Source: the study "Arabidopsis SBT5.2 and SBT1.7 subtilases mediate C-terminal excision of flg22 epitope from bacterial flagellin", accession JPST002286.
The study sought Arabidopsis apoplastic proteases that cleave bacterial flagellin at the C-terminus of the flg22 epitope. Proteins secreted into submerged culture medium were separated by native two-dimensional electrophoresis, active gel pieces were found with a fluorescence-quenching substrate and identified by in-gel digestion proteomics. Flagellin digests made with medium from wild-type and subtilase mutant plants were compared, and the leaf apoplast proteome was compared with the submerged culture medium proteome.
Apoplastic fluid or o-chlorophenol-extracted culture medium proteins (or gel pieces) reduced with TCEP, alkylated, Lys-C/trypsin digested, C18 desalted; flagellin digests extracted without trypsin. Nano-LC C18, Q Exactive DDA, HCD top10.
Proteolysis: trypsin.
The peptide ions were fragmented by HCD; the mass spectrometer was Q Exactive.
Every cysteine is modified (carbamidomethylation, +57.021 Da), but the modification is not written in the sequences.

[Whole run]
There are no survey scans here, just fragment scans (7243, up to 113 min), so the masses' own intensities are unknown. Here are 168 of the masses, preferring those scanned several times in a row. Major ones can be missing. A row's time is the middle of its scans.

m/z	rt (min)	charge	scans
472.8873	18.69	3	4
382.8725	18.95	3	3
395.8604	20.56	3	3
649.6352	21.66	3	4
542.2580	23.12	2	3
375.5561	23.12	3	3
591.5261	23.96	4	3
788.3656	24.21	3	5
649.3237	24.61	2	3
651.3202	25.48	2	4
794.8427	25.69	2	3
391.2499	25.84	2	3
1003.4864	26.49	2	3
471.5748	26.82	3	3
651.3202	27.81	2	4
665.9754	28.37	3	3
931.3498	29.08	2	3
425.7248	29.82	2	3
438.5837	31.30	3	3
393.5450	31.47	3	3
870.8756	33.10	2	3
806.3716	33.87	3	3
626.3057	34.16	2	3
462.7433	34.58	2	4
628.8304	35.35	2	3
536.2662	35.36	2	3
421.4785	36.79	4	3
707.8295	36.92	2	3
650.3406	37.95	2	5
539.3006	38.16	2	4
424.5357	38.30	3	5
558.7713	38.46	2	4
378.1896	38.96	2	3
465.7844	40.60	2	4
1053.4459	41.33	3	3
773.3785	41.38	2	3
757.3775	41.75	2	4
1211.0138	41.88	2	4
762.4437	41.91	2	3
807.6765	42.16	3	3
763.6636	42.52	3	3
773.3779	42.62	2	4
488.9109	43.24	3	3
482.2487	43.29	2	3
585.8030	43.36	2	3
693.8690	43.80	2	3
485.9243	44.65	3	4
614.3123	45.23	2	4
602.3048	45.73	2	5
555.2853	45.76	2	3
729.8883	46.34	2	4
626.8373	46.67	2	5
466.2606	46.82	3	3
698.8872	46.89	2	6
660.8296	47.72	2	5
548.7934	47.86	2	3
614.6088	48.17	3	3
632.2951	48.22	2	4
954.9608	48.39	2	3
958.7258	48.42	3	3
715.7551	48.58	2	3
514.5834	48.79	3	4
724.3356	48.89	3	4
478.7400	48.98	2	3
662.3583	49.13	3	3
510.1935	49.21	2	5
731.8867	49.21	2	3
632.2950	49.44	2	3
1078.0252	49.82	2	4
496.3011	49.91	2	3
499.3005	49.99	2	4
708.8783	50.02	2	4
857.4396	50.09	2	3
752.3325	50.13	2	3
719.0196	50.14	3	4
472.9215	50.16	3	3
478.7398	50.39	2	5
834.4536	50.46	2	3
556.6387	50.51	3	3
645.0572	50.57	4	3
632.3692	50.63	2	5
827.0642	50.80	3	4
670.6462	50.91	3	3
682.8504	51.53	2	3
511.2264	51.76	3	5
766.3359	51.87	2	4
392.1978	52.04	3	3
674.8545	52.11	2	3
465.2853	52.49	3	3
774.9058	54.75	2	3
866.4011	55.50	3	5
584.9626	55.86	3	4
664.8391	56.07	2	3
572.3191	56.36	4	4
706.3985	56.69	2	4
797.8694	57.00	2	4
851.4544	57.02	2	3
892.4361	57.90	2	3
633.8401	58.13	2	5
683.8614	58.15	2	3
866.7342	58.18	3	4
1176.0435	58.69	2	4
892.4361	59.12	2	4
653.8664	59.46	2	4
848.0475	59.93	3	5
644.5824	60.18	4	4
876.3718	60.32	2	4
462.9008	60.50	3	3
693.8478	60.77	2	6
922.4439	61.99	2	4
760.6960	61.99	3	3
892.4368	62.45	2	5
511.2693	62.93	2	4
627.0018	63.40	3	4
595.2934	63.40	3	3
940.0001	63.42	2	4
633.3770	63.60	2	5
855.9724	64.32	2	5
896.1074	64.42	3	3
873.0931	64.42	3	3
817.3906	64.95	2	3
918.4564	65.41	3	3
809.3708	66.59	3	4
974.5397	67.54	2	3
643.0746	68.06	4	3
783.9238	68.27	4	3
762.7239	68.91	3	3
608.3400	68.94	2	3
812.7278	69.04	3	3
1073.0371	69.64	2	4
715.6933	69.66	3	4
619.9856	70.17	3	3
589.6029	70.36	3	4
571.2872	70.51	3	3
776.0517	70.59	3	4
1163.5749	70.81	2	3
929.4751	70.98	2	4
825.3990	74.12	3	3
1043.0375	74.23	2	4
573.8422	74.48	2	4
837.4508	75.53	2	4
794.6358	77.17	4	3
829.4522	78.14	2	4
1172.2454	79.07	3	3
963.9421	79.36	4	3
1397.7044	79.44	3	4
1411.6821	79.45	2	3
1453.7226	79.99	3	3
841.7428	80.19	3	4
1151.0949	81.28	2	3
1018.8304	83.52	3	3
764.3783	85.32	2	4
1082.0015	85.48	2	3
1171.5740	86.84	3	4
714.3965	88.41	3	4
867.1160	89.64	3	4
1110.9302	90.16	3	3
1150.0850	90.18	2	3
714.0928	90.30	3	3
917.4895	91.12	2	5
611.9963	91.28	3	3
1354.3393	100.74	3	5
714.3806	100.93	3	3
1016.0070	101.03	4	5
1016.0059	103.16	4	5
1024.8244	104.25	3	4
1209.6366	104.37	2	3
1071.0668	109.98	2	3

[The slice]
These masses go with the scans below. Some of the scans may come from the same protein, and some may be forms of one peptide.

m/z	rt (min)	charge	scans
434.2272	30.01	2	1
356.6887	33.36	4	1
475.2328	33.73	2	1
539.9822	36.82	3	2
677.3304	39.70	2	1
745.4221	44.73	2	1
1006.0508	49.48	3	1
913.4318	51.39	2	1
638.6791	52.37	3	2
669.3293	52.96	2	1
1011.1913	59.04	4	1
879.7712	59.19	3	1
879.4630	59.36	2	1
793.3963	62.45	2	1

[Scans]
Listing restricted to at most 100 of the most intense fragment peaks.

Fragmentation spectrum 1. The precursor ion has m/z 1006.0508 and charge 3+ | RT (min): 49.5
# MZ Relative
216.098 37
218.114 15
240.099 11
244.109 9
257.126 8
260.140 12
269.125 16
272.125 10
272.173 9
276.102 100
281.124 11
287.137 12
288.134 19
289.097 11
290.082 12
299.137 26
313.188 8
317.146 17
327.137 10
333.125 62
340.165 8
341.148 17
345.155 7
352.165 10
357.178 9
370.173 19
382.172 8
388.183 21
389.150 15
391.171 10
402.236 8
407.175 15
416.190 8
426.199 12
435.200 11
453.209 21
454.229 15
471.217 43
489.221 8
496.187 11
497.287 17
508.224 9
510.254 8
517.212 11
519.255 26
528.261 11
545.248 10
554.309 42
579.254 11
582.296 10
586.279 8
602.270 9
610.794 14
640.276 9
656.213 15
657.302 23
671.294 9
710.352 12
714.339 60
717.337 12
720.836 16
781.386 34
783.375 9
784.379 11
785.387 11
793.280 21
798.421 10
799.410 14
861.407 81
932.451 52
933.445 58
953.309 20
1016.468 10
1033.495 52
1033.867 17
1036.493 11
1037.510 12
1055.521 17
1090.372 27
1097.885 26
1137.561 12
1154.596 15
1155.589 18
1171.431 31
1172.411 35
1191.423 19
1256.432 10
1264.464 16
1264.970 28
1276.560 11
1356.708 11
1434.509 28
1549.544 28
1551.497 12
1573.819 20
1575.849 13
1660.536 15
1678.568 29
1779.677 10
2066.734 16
What each peak is: 276.102 is y2, 861.407 is b8-H2O, 333.125 is y3, 471.217 is b5-H2O, 1171.431 is y19^2, 1678.568 is y13, 1434.509 is y11, 1264.970 is y20^2 M+1, 1549.544 is y12, 1090.372 is y8, 299.137 is int(TNT-H2O), 1097.885 is y18^2, 657.302 is b6-H2O, 793.280 is y6, 388.183 is b4, 953.309 is y7, 1191.423 is y9, 370.173 is b4-H2O, 1033.867 is y16^2, 317.146 is int(TNT), 1264.464 is y20^2, 2066.734 is y16, 269.125 is b3-H2O, 656.213 is y5, 1660.536 is y13-H2O, 389.150 is int(CEV), 287.137 is b3, 496.187 is y4, 289.097 is int(GAC)
Best match: ATNTTWFGACEVEDNETHCHCYGPC, 99%
Protein: Putative defensin-like protein 203 (At2g36255, Q2V424, Arabidopsis thaliana)

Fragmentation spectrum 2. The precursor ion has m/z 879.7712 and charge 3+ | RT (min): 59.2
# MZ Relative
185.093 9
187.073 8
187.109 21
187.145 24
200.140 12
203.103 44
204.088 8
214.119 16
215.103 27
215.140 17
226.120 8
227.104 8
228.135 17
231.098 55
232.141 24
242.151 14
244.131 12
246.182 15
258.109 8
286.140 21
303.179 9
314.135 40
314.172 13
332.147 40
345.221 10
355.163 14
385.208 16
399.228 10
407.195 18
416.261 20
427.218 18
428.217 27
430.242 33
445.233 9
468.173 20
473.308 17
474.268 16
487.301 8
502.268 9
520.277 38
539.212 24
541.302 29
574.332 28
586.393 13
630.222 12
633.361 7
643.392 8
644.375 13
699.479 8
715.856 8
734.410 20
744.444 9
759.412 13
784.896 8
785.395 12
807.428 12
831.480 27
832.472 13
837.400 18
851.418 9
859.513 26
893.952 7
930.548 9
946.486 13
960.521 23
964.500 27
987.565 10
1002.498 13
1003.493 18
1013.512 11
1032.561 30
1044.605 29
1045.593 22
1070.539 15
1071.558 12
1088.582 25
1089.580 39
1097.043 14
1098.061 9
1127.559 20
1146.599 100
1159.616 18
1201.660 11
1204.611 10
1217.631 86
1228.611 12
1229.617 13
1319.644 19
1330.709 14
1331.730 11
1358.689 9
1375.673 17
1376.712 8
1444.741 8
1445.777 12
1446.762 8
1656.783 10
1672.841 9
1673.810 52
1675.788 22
What each peak is: 231.098 is b2, 1673.810 is y15, 203.103 is a2, 314.135 is b3-H2O, 332.147 is b3, 520.277 is int(IYDK), 1044.605 is y10, 964.500 is b8, 859.513 is y7, 1319.644 is y12, 1159.616 is y11, 407.195 is int(YDK), 837.400 is y15^2, 427.218 is b4-H2O, 473.308 is y4, 246.182 is y2, 355.163 is int(PEQ), 1097.043 is y19^2, 586.393 is y5, 946.486 is b8-H2O, 630.222 is int(PEQCD), 1656.783 is y15-NH3, 987.565 is y9, 930.548 is y8, 851.418 is b7, 445.233 is b4, 699.479 is y6, 893.952 is y16^2
Best match: TETIYDKIPEQCDGGACLLQVVK, 99%
Protein: non-specific serine/threonine protein kinase (SIF2, A0A1P8AVQ6, Arabidopsis thaliana)
Likely co-fragmented peptide: DVVNLAGGPQYAVELGR [z=2] - 215.103 is b2, 232.141 is y2, 314.172 is b3, 428.217 is b4, 474.268 is y4, 541.302 is b5, 644.375 is y6, 1089.580 is y10, 1146.599 is y11, 1217.631 is y12, 1330.709 is y13

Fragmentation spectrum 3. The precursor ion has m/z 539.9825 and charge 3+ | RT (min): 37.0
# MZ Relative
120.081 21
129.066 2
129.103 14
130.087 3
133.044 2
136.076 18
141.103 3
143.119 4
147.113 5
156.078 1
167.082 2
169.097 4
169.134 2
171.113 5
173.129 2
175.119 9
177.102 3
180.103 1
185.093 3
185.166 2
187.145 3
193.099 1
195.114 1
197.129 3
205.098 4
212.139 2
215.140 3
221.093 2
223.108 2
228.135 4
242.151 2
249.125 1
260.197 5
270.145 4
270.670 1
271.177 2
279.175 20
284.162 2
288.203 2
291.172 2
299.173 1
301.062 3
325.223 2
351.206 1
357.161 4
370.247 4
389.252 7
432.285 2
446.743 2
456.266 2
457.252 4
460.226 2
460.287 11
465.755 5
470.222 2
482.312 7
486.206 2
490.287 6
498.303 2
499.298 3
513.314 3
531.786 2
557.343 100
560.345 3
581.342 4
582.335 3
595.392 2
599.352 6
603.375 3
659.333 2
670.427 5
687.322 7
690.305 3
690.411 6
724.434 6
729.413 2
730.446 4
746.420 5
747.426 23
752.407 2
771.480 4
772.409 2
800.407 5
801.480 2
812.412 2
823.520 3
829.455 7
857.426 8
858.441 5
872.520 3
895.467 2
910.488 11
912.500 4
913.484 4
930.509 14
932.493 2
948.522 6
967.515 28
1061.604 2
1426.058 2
What each peak is: 557.343 is y5, 120.081 is immonium F, 279.175 is y5^2, 930.509 is b8-H2O, 460.287 is y4, 175.119 is y1, 389.252 is y3, 829.455 is b7-H2O, 948.522 is b8, 599.352 is b5, 746.420 is b6, 465.755 is b8-H2O^2, 670.427 is y6, 771.480 is y7, 270.145 is int(PAT), 370.247 is b3, 581.342 is b5-H2O, 169.097 is int(PA), 187.145 is int(TI-CO), 872.520 is y8, 197.129 is int(TI-H2O), 582.335 is b5-NH3, 141.103 is int(PA-CO), 215.140 is int(TI), 498.303 is b4, 288.203 is y2, 242.151 is int(IQ), 271.177 is y2-NH3, 1061.604 is b9, 291.172 is b5-H2O^2, 249.125 is int(TF)
Best match: KIQQTFTTIPATLR, 99%
Protein: Peroxidase 51 (PER51, Q9SZE7, Arabidopsis thaliana)

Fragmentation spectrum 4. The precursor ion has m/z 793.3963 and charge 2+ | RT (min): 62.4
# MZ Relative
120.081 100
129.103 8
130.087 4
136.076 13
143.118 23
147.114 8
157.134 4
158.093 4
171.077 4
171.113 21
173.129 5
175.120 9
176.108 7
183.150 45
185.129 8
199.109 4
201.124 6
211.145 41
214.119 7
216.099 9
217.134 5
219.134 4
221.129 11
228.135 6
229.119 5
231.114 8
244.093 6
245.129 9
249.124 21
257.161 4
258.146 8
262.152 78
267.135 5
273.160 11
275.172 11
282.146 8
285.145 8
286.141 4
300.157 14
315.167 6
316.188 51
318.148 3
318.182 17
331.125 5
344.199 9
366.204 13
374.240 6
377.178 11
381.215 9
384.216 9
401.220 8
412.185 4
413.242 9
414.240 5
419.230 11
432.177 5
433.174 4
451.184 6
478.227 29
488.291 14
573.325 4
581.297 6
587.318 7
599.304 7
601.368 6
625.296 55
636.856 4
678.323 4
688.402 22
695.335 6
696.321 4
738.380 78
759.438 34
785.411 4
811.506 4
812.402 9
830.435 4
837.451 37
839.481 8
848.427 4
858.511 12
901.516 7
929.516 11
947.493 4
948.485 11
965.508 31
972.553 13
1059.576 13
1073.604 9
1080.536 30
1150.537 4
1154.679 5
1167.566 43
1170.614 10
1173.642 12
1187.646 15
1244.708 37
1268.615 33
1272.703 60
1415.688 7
What each peak is: 120.081 is immonium F, 738.380 is y6, 262.152 is y2, 625.296 is y5, 1167.566 is y10, 837.451 is y7, 1268.615 is y11, 965.508 is y8, 1080.536 is y9, 478.227 is y4, 143.118 is a2, 249.124 is int(FT), 171.113 is b2, 318.182 is b3, 488.291 is int(QVLF), 221.129 is int(FT-CO), 419.230 is b4, 377.178 is y3, 948.485 is y8-NH3, 175.120 is y1, 216.099 is int(DQ-CO), 231.114 is int(FT-H2O), 401.220 is b4-H2O, 1415.688 is y12, 451.184 is int(FTSD), 244.093 is int(DQ), 228.135 is int(QV), 331.125 is int(SDQ), 432.177 is int(TSDQ), 947.493 is y8-H2O, 158.093 is y1-NH3, 1150.537 is y10-NH3
Best match: GLFTSDQVLFTDSR, 99%
Protein: Peroxidase 51 (PER51, Q9SZE7, Arabidopsis thaliana)

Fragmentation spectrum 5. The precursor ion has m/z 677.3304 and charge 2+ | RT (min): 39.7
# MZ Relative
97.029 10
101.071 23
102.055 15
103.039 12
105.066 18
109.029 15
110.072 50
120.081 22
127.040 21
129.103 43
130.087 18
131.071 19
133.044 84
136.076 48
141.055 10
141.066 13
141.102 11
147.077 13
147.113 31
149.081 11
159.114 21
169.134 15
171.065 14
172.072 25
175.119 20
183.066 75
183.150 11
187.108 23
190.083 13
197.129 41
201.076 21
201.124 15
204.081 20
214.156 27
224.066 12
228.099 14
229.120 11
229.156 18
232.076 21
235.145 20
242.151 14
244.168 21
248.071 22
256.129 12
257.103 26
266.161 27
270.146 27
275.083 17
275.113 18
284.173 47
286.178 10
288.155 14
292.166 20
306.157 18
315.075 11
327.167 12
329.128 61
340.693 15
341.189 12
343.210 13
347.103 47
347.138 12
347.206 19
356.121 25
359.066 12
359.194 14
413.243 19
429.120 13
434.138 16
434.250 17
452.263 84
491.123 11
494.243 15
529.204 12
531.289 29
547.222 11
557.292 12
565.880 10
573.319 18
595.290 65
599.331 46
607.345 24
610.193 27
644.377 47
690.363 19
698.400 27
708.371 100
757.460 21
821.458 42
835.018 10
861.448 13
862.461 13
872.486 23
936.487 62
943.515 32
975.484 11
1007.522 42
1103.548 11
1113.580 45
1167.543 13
What each peak is: 708.371 is y6, 133.044 is immonium C(cam), 595.290 is y5, 936.487 is y8, 329.128 is b3-H2O, 347.103 is int(CAD), 644.377 is y6-CH4SO, 1007.522 is y9, 821.458 is y7, 531.289 is y5-CH4SO, 187.108 is b2, 872.486 is y8-CH4SO, 159.114 is a2, 757.460 is y7-CH4SO, 175.119 is y1, 347.206 is y3, 690.363 is y6-H2O, 413.243 is int(ADIL), 434.138 is int(SCAD), 494.243 is y4, 1167.543 is y10, 347.138 is b3, 1103.548 is y10-CH4SO
Best match: VSCADILTM[Oxidation]ATR, 99%
Protein: Peroxidase 51 (PER51, Q9SZE7, Arabidopsis thaliana) (or a close relative)

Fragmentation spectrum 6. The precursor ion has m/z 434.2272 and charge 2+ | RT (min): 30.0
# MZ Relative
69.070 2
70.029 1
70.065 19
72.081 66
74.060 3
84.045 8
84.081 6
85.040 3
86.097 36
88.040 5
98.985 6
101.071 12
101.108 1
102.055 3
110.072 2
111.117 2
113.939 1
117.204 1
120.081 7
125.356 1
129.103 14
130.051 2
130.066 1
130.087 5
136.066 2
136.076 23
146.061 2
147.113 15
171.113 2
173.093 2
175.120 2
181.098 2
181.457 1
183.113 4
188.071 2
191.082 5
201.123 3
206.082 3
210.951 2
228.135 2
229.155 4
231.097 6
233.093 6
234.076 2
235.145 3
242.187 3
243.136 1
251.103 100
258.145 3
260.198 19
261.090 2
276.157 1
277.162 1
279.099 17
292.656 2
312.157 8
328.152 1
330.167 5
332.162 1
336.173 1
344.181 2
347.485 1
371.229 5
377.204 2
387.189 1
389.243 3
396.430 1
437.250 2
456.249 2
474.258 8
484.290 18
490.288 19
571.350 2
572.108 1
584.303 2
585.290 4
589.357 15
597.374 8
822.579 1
What each peak is: 251.103 is a2, 72.081 is immonium V, 86.097 is immonium L/I, 136.076 is immonium Y, 260.198 is y2, 490.288 is y4, 279.099 is b2, 589.357 is y5, 147.113 is y1, 129.103 is y1-H2O, 84.045 is immonium E-H2O, 312.157 is int(VTE-H2O), 84.081 is immonium K-NH3, 231.097 is int(TE), 371.229 is y3-H2O, 88.040 is a1, 130.087 is y1-NH3, 330.167 is int(VTE), 183.113 is int(VT-H2O), 102.055 is immonium E, 389.243 is y3, 74.060 is immonium T, 201.123 is int(VT), 242.187 is y2-H2O, 344.181 is int(TEL), 261.090 is b2-H2O, 571.350 is y5-H2O, 243.136 is int(EL), 101.108 is immonium K
Best match: DYVTELK, 98%
Protein: Peroxidase 51 (PER51, Q9SZE7, Arabidopsis thaliana) (or a close relative)

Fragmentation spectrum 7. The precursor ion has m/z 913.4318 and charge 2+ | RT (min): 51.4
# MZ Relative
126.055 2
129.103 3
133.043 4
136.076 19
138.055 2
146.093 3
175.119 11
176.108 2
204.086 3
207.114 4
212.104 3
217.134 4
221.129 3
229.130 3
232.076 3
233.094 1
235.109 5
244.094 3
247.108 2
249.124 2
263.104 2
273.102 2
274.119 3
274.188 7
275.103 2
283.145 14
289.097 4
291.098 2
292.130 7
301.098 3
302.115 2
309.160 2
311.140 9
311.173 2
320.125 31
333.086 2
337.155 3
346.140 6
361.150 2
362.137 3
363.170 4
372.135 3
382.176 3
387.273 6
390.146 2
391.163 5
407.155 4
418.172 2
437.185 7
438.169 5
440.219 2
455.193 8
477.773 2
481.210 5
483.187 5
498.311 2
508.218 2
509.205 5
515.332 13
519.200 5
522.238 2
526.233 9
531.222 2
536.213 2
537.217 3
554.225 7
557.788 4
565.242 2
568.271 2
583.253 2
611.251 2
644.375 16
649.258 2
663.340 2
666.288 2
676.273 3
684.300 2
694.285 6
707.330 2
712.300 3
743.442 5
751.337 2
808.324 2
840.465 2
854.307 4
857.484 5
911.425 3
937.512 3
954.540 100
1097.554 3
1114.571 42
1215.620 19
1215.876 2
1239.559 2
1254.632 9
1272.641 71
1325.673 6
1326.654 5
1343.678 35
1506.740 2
What each peak is: 954.540 is y8, 1272.641 is y11, 1114.571 is y9, 1343.678 is y12, 320.125 is b3, 136.076 is immonium Y, 1215.620 is y10, 644.375 is y5, 283.145 is int(FY-CO), 515.332 is y4, 175.119 is y1, 1254.632 is y11-H2O, 311.140 is int(FY), 526.233 is a5, 455.193 is a4, 554.225 is b5, 274.188 is y2, 292.130 is a3, 694.285 is b7-H2O, 1325.673 is y12-H2O, 387.273 is y3, 857.484 is y7, 743.442 is y6, 483.187 is b4, 235.109 is int(YA), 1326.654 is y12-NH3, 557.788 is y9^2, 133.043 is immonium C(cam), 207.114 is int(YA-CO), 372.135 is int(CPN), 212.104 is int(PN), 937.512 is y8-NH3, 1097.554 is y9-NH3, 712.300 is b7, 382.176 is int(FYA), 1506.740 is y13, 684.300 is a7, 611.251 is b6, 263.104 is int(DF), 477.773 is y8^2, 440.219 is int(PNVE), 840.465 is y7-NH3, 663.340 is y12-H2O^2, 311.173 is int(PNV), 568.271 is int(PNVEQ), 390.146 is int(AGTC), 583.253 is a6, 536.213 is b5-H2O, 302.115 is b3-H2O
Best match: GDFYAGTCPNVEQIVR, 99%
Protein: Peroxidase 51 (PER51, Q9SZE7, Arabidopsis thaliana)

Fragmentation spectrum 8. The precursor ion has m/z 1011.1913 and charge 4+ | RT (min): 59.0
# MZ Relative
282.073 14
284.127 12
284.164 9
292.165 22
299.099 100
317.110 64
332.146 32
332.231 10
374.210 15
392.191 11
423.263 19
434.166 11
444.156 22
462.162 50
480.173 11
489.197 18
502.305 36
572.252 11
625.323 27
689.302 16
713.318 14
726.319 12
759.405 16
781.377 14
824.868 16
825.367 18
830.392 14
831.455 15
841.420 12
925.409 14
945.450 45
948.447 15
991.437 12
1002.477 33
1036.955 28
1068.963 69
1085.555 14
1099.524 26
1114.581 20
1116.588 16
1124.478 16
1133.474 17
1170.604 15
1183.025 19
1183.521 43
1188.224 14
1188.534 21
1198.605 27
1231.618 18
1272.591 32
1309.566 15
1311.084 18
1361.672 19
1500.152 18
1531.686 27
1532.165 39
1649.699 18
What each peak is: 299.099 is b3-H2O, 1068.963 is y17^2, 317.110 is b3, 462.162 is b4-H2O, 1183.521 is y19^2 M+1, 502.305 is int(PLYK), 1036.955 is y17-CH4SO^2, 625.323 is y5, 444.156 is int(PADC), 1188.534 is b21-H2O^2, 423.263 is y3, 1183.025 is y19^2, 825.367 is y13^2 M+1, 489.197 is int(PEFD), 1133.474 is y18^2, 824.868 is y13^2, 1124.478 is y18-H2O^2, 374.210 is int(YPL), 1309.566 is y22^2, 1188.224 is y30^3, 830.392 is b15-H2O^2, 284.127 is int(PAD), 480.173 is b4
Best match: DNSYPLYKPADCPGVVEPEFDCQM[Oxidation]YGRPDSDYLK, 90%
Protein: Protein PMR5 (PMR5, Q9LUZ6, Arabidopsis thaliana)

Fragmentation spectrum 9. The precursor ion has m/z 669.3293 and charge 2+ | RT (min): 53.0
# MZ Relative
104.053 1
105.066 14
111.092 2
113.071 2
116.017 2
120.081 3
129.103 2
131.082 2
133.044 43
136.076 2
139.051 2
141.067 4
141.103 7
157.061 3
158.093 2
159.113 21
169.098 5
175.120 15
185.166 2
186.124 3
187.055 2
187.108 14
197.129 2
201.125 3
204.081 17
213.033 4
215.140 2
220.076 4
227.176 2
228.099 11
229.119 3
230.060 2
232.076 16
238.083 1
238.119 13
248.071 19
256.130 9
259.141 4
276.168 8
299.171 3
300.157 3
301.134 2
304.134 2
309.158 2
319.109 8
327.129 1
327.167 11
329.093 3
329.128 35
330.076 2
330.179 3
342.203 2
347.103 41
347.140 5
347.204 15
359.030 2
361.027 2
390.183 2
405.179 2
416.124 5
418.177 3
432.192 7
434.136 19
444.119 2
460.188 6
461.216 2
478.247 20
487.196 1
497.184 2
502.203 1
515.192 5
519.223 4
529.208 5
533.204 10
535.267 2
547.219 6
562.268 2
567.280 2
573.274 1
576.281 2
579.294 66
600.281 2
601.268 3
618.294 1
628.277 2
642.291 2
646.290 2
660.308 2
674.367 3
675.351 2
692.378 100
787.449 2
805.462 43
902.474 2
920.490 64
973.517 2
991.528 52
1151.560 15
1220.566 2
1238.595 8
Relative to scan 5, the neutral mass is about 16.00 Da lighter. Shared peaks include that scan's b2, b3, y1 and y3. Shifted by that mass: scan 5's y4 to 478.247, y5 to 579.294, y6 to 692.378, y7 to 805.462, y8 to 920.490.
What each peak is: 692.378 is y6, 579.294 is y5, 920.490 is y8, 991.528 is y9, 133.044 is immonium C(cam), 805.462 is y7, 347.103 is int(CAD), 329.128 is b3-H2O, 159.113 is a2, 478.247 is y4, 434.136 is int(SCAD), 248.071 is int(SC), 204.081 is int(CA-CO), 232.076 is int(CA), 347.204 is y3, 1151.560 is y10, 175.120 is y1, 187.108 is b2, 533.204 is b5, 276.168 is y2, 1238.595 is y11, 319.109 is int(SCA), 460.188 is int(CADI), 347.140 is b3, 169.098 is b2-H2O, 515.192 is b5-H2O, 259.141 is y2-NH3, 220.076 is int(SC-CO), 674.367 is y6-H2O, 418.177 is b4, 300.157 is int(ADI), 201.125 is int(DI-CO), 330.179 is y3-NH3, 229.119 is int(DI), 646.290 is b6, 461.216 is y4-NH3, 902.474 is y8-H2O, 230.060 is int(SC-H2O), 675.351 is y6-NH3, 628.277 is b6-H2O, 567.280 is y10-H2O^2, 197.129 is int(LT-H2O), 215.140 is int(LT), 562.268 is y5-NH3, 787.449 is y7-H2O, 342.203 is int(DIL), 390.183 is a4, 227.176 is int(IL), 158.093 is y1-NH3, 576.281 is y10^2, 304.134 is int(TMA), 405.179 is int(TMAT), 973.517 is y9-H2O, 618.294 is a6, 104.053 is immonium M
Best match: VSCADILTMATR, 99%
Protein: Peroxidase 51 (PER51, Q9SZE7, Arabidopsis thaliana) (or a close relative)

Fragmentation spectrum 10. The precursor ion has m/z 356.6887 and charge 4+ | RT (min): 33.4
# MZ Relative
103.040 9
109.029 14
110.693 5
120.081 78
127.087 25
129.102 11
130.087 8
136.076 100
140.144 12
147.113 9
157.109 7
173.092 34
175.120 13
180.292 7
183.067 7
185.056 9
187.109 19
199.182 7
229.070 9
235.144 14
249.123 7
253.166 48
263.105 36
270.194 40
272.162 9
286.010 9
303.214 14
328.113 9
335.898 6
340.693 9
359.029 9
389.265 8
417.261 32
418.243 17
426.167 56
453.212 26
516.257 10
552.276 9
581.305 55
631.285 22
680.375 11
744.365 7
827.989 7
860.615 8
What each peak is: 136.076 is immonium Y, 120.081 is immonium F, 581.305 is y4, 253.166 is b2-NH3, 270.194 is b2, 417.261 is b3, 127.087 is b2-NH3^2, 418.243 is y3, 303.214 is y2, 680.375 is y5, 129.102 is y1-H2O, 516.257 is int(RFPD), 328.113 is int(PDD), 147.113 is y1, 340.693 is y5^2, 389.265 is a3, 130.087 is y1-NH3, 744.365 is b6
Best match: IRFPDDVYDRK, 99%
Protein: non-specific serine/threonine protein kinase (SIF2, A0A1P8AVQ6, Arabidopsis thaliana)

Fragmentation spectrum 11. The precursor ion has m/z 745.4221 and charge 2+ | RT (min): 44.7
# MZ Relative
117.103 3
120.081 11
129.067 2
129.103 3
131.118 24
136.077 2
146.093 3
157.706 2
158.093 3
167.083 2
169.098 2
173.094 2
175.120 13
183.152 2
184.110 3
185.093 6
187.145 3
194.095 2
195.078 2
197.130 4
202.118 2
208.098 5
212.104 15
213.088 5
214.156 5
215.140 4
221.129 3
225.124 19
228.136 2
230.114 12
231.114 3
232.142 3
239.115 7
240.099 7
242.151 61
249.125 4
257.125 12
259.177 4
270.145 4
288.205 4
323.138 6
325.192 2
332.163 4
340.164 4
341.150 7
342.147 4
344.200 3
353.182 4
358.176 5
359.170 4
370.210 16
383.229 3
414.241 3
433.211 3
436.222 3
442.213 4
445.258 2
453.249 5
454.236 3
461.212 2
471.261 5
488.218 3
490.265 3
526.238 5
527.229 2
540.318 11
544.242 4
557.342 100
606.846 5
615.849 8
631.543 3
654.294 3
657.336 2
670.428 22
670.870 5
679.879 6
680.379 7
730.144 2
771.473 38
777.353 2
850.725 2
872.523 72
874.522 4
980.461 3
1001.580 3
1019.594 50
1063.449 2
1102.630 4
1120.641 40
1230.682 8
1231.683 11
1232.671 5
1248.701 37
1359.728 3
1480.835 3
Relative to scan 3, this peptide measures about 128.10 Da lighter. The peaks in common include scan 3's y1, y2, y5, y6, y7 and y8. Moved by the same mass: that scan's b3 to 242.151 (b2 here), b4 to 370.210 (b3 here), b5 to 471.261 (b4 here).
What each peak is: 557.342 is y5, 872.523 is y8, 242.151 is b2, 1019.594 is y9, 1120.641 is y10, 771.473 is y7, 1248.701 is y11, 670.428 is y6, 225.124 is b2-NH3, 370.210 is b3, 212.104 is int(QT-H2O), 175.120 is y1, 257.125 is int(QQ), 230.114 is int(QT), 540.318 is y5-NH3, 1231.683 is y11-NH3, 120.081 is immonium F, 615.849 is y11-H2O^2, 1230.682 is y11-H2O, 680.379 is y12-H2O^2 M+1, 679.879 is y12-H2O^2, 358.176 is int(QQT), 453.249 is b4-H2O, 471.261 is b4, 214.156 is a2, 288.205 is y2, 249.125 is int(TF), 197.130 is int(TI-H2O), 340.164 is int(QQT-H2O), 353.182 is b3-NH3, 270.145 is int(PAT), 1102.630 is y10-H2O, 215.140 is int(TI), 221.129 is int(TF-CO), 187.145 is int(TI-CO), 1359.728 is y12-NH3, 231.114 is int(TF-H2O), 1001.580 is y9-H2O, 454.236 is b4-NH3, 383.229 is int(TIPA), 158.093 is y1-NH3, 169.098 is int(PA), 173.094 is int(AT), 202.118 is int(QT-CO)
Best match: IQQTFTTIPATLR, 99%
Protein: Peroxidase 51 (PER51, Q9SZE7, Arabidopsis thaliana)

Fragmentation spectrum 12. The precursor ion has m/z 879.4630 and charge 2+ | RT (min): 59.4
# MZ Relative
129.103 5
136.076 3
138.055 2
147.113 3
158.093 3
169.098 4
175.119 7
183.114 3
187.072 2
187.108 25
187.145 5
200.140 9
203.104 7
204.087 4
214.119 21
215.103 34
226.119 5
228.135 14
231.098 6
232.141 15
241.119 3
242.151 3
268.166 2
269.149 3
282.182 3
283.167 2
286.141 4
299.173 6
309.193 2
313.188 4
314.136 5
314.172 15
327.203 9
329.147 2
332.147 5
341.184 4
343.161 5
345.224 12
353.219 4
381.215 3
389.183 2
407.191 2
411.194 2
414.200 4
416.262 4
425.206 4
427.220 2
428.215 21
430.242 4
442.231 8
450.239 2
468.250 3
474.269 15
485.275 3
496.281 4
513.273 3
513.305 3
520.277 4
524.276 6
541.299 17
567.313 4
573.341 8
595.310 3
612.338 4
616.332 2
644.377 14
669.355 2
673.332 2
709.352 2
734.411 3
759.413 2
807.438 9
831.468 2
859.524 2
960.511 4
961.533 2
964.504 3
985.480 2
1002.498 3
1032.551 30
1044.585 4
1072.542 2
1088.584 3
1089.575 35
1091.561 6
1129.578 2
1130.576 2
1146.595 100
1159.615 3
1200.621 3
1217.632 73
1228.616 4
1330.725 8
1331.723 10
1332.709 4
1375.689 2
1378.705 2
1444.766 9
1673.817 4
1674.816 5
What each peak is: 1146.595 is y11, 1217.632 is y12, 1089.575 is y10, 215.103 is b2, 1032.551 is y9, 187.108 is a2, 214.119 is int(VN), 428.215 is b4, 541.299 is b5, 474.269 is y4, 314.172 is b3, 232.141 is y2, 228.135 is int(NL), 644.377 is y6, 345.224 is y3, 1331.723 is y13 M+1, 200.140 is int(NL-CO), 1444.766 is y14, 327.203 is int(VNL), 807.438 is y7, 1330.725 is y13, 573.341 is y5, 175.119 is y1, 524.276 is b5-NH3, 299.173 is int(NLA), 226.119 is int(PQ), 612.338 is b6, 313.188 is int(VVN), 136.076 is immonium Y, 513.305 is a5, 595.310 is b6-NH3, 468.250 is y8^2, 158.093 is y1-NH3, 242.151 is int(LAG), 389.183 is int(PQY), 709.352 is b8-NH3, 1130.576 is y11-NH3 M+1, 411.194 is b4-NH3, 1129.578 is y11-NH3, 669.355 is b7, 1072.542 is y10-NH3
Best match: DVVNLAGGPQYAVELGR, 99%
Protein: Peroxidase 51 (PER51, Q9SZE7, Arabidopsis thaliana)
Likely co-fragmented peptide: TETIYDKIPEQCDGGACLLQVVK [z=3] - 147.113 is y1, 231.098 is b2, 332.147 is b3, 964.504 is b8, 1044.585 is y10, 1159.615 is y11

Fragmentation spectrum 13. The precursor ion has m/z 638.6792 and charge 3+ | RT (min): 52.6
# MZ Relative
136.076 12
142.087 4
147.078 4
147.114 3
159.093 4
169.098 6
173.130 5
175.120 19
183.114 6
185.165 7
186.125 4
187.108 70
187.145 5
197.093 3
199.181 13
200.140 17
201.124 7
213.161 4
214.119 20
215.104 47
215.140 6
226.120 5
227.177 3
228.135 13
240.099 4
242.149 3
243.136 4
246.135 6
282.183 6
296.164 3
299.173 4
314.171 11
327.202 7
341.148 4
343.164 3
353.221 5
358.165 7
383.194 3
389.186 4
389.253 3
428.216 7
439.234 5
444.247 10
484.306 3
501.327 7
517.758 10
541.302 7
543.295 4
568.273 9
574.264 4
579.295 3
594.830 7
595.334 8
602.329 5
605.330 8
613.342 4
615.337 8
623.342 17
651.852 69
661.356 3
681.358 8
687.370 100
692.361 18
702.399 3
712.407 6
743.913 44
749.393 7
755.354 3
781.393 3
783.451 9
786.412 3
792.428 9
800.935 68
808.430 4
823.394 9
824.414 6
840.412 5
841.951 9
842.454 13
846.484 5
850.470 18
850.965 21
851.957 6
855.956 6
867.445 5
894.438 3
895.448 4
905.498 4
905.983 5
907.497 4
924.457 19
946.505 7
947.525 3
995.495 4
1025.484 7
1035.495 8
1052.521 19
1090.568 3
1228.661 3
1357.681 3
Against scan 12, the neutral mass is about 156.10 Da heavier. The peaks in common include that scan's b2, b3, b4, b5 and y1. Shifted by that mass: that scan's y3 to 501.327 (y4 here).
What each peak is: 687.370 is y13^2, 187.108 is a2, 651.852 is y12^2, 800.935 is y15^2, 215.104 is b2, 743.913 is y14^2, 850.965 is y16^2 M+1, 214.119 is int(VN), 175.120 is y1, 850.470 is y16^2, 200.140 is int(NL-CO), 623.342 is y11^2, 228.135 is int(NL), 842.454 is y16-NH3^2 M+1, 136.076 is immonium Y, 314.171 is b3, 792.428 is y15-NH3^2, 783.451 is y7-NH3, 841.951 is y16-NH3^2, 595.334 is y10^2 M+1, 327.202 is int(VNL), 501.327 is y4, 541.302 is b5, 594.830 is y10^2, 428.216 is b4, 712.407 is y6-NH3, 215.140 is int(EL-CO), 226.120 is int(PQ), 243.136 is int(EL), 613.342 is y5-NH3, 186.125 is int(VN-CO), 389.186 is int(PQY), 299.173 is int(NLA), 484.306 is y4-NH3, 197.093 is b2-H2O, 242.149 is int(LAG), 296.164 is b3-H2O
Best match: DVVNLAGGPQYAVELGRR, 99%
Protein: Peroxidase 51 (PER51, Q9SZE7, Arabidopsis thaliana)

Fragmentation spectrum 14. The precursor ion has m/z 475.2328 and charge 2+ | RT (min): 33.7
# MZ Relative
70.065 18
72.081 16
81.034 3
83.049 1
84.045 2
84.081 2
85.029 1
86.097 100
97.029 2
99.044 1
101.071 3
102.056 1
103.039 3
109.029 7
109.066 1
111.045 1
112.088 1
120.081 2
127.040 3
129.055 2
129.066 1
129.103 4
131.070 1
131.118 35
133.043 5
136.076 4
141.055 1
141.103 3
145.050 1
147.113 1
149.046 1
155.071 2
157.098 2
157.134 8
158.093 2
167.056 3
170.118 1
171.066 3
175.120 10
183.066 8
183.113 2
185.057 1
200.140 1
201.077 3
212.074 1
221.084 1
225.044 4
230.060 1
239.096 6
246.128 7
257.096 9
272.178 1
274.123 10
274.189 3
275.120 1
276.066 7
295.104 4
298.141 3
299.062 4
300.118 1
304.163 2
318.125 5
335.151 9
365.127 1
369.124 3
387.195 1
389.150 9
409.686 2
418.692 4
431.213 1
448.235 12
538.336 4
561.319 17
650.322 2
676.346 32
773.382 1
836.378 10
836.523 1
What each peak is: 86.097 is immonium L/I, 676.346 is y5, 561.319 is y4, 448.235 is y3, 175.120 is y1, 274.123 is b2, 836.378 is y6, 389.150 is b3, 335.151 is y2, 246.128 is a2, 276.066 is int(CD), 133.043 is immonium C(cam), 318.125 is y2-NH3, 418.692 is y6^2, 409.686 is y6-H2O^2, 158.093 is y1-NH3, 431.213 is y3-NH3, 112.088 is immonium R-NH3
Best match: LCDLLCR, 99%
Protein: Putative defensin-like protein 203 (At2g36255, Q2V424, Arabidopsis thaliana)

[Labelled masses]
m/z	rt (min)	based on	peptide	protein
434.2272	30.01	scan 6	DYVTELK	PER51 (or a close relative)
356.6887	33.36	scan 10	IRFPDDVYDRK	SIF2
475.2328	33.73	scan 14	LCDLLCR	At2g36255
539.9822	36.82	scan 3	KIQQTFTTIPATLR	PER51
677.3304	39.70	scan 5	VSCADILTM[Oxidation]ATR	PER51 (or a close relative)
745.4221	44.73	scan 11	IQQTFTTIPATLR	PER51
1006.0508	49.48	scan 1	ATNTTWFGACEVEDNETHCHCYGPC	At2g36255
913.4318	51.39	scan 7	GDFYAGTCPNVEQIVR	PER51
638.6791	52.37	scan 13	DVVNLAGGPQYAVELGRR	PER51
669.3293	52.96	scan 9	VSCADILTMATR	PER51 (or a close relative)
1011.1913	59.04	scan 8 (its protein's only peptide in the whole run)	DNSYPLYKPADCPGVVEPEFDCQM[Oxidation]YGRPDSDYLK	PMR5 (rests on one peptide)
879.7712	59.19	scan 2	TETIYDKIPEQCDGGACLLQVVK	SIF2
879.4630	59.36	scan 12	DVVNLAGGPQYAVELGR	PER51
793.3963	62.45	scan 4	GLFTSDQVLFTDSR	PER51

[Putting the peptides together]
- Scans 1 and 14: 2 peptides of Putative defensin-like protein 203 (At2g36255, Q2V424, Arabidopsis thaliana). These scans cover residues 48-79 of its 79 residues.
- Scans 2 and 10: 2 peptides of non-specific serine/threonine protein kinase (SIF2, A0A1P8AVQ6, Arabidopsis thaliana). These scans cover residues 199-209 and 306-328 of its 885 residues.
- Scans 3, 4, 5, 6, 7, 9, 11, 12 and 13: 8 peptides of Peroxidase 51 (PER51, Q9SZE7, Arabidopsis thaliana). These scans cover residues 29-44, 50-63, 123-152, 227-233 and 269-282 of its 329 residues. 2 of the peptides could also come from a close relative.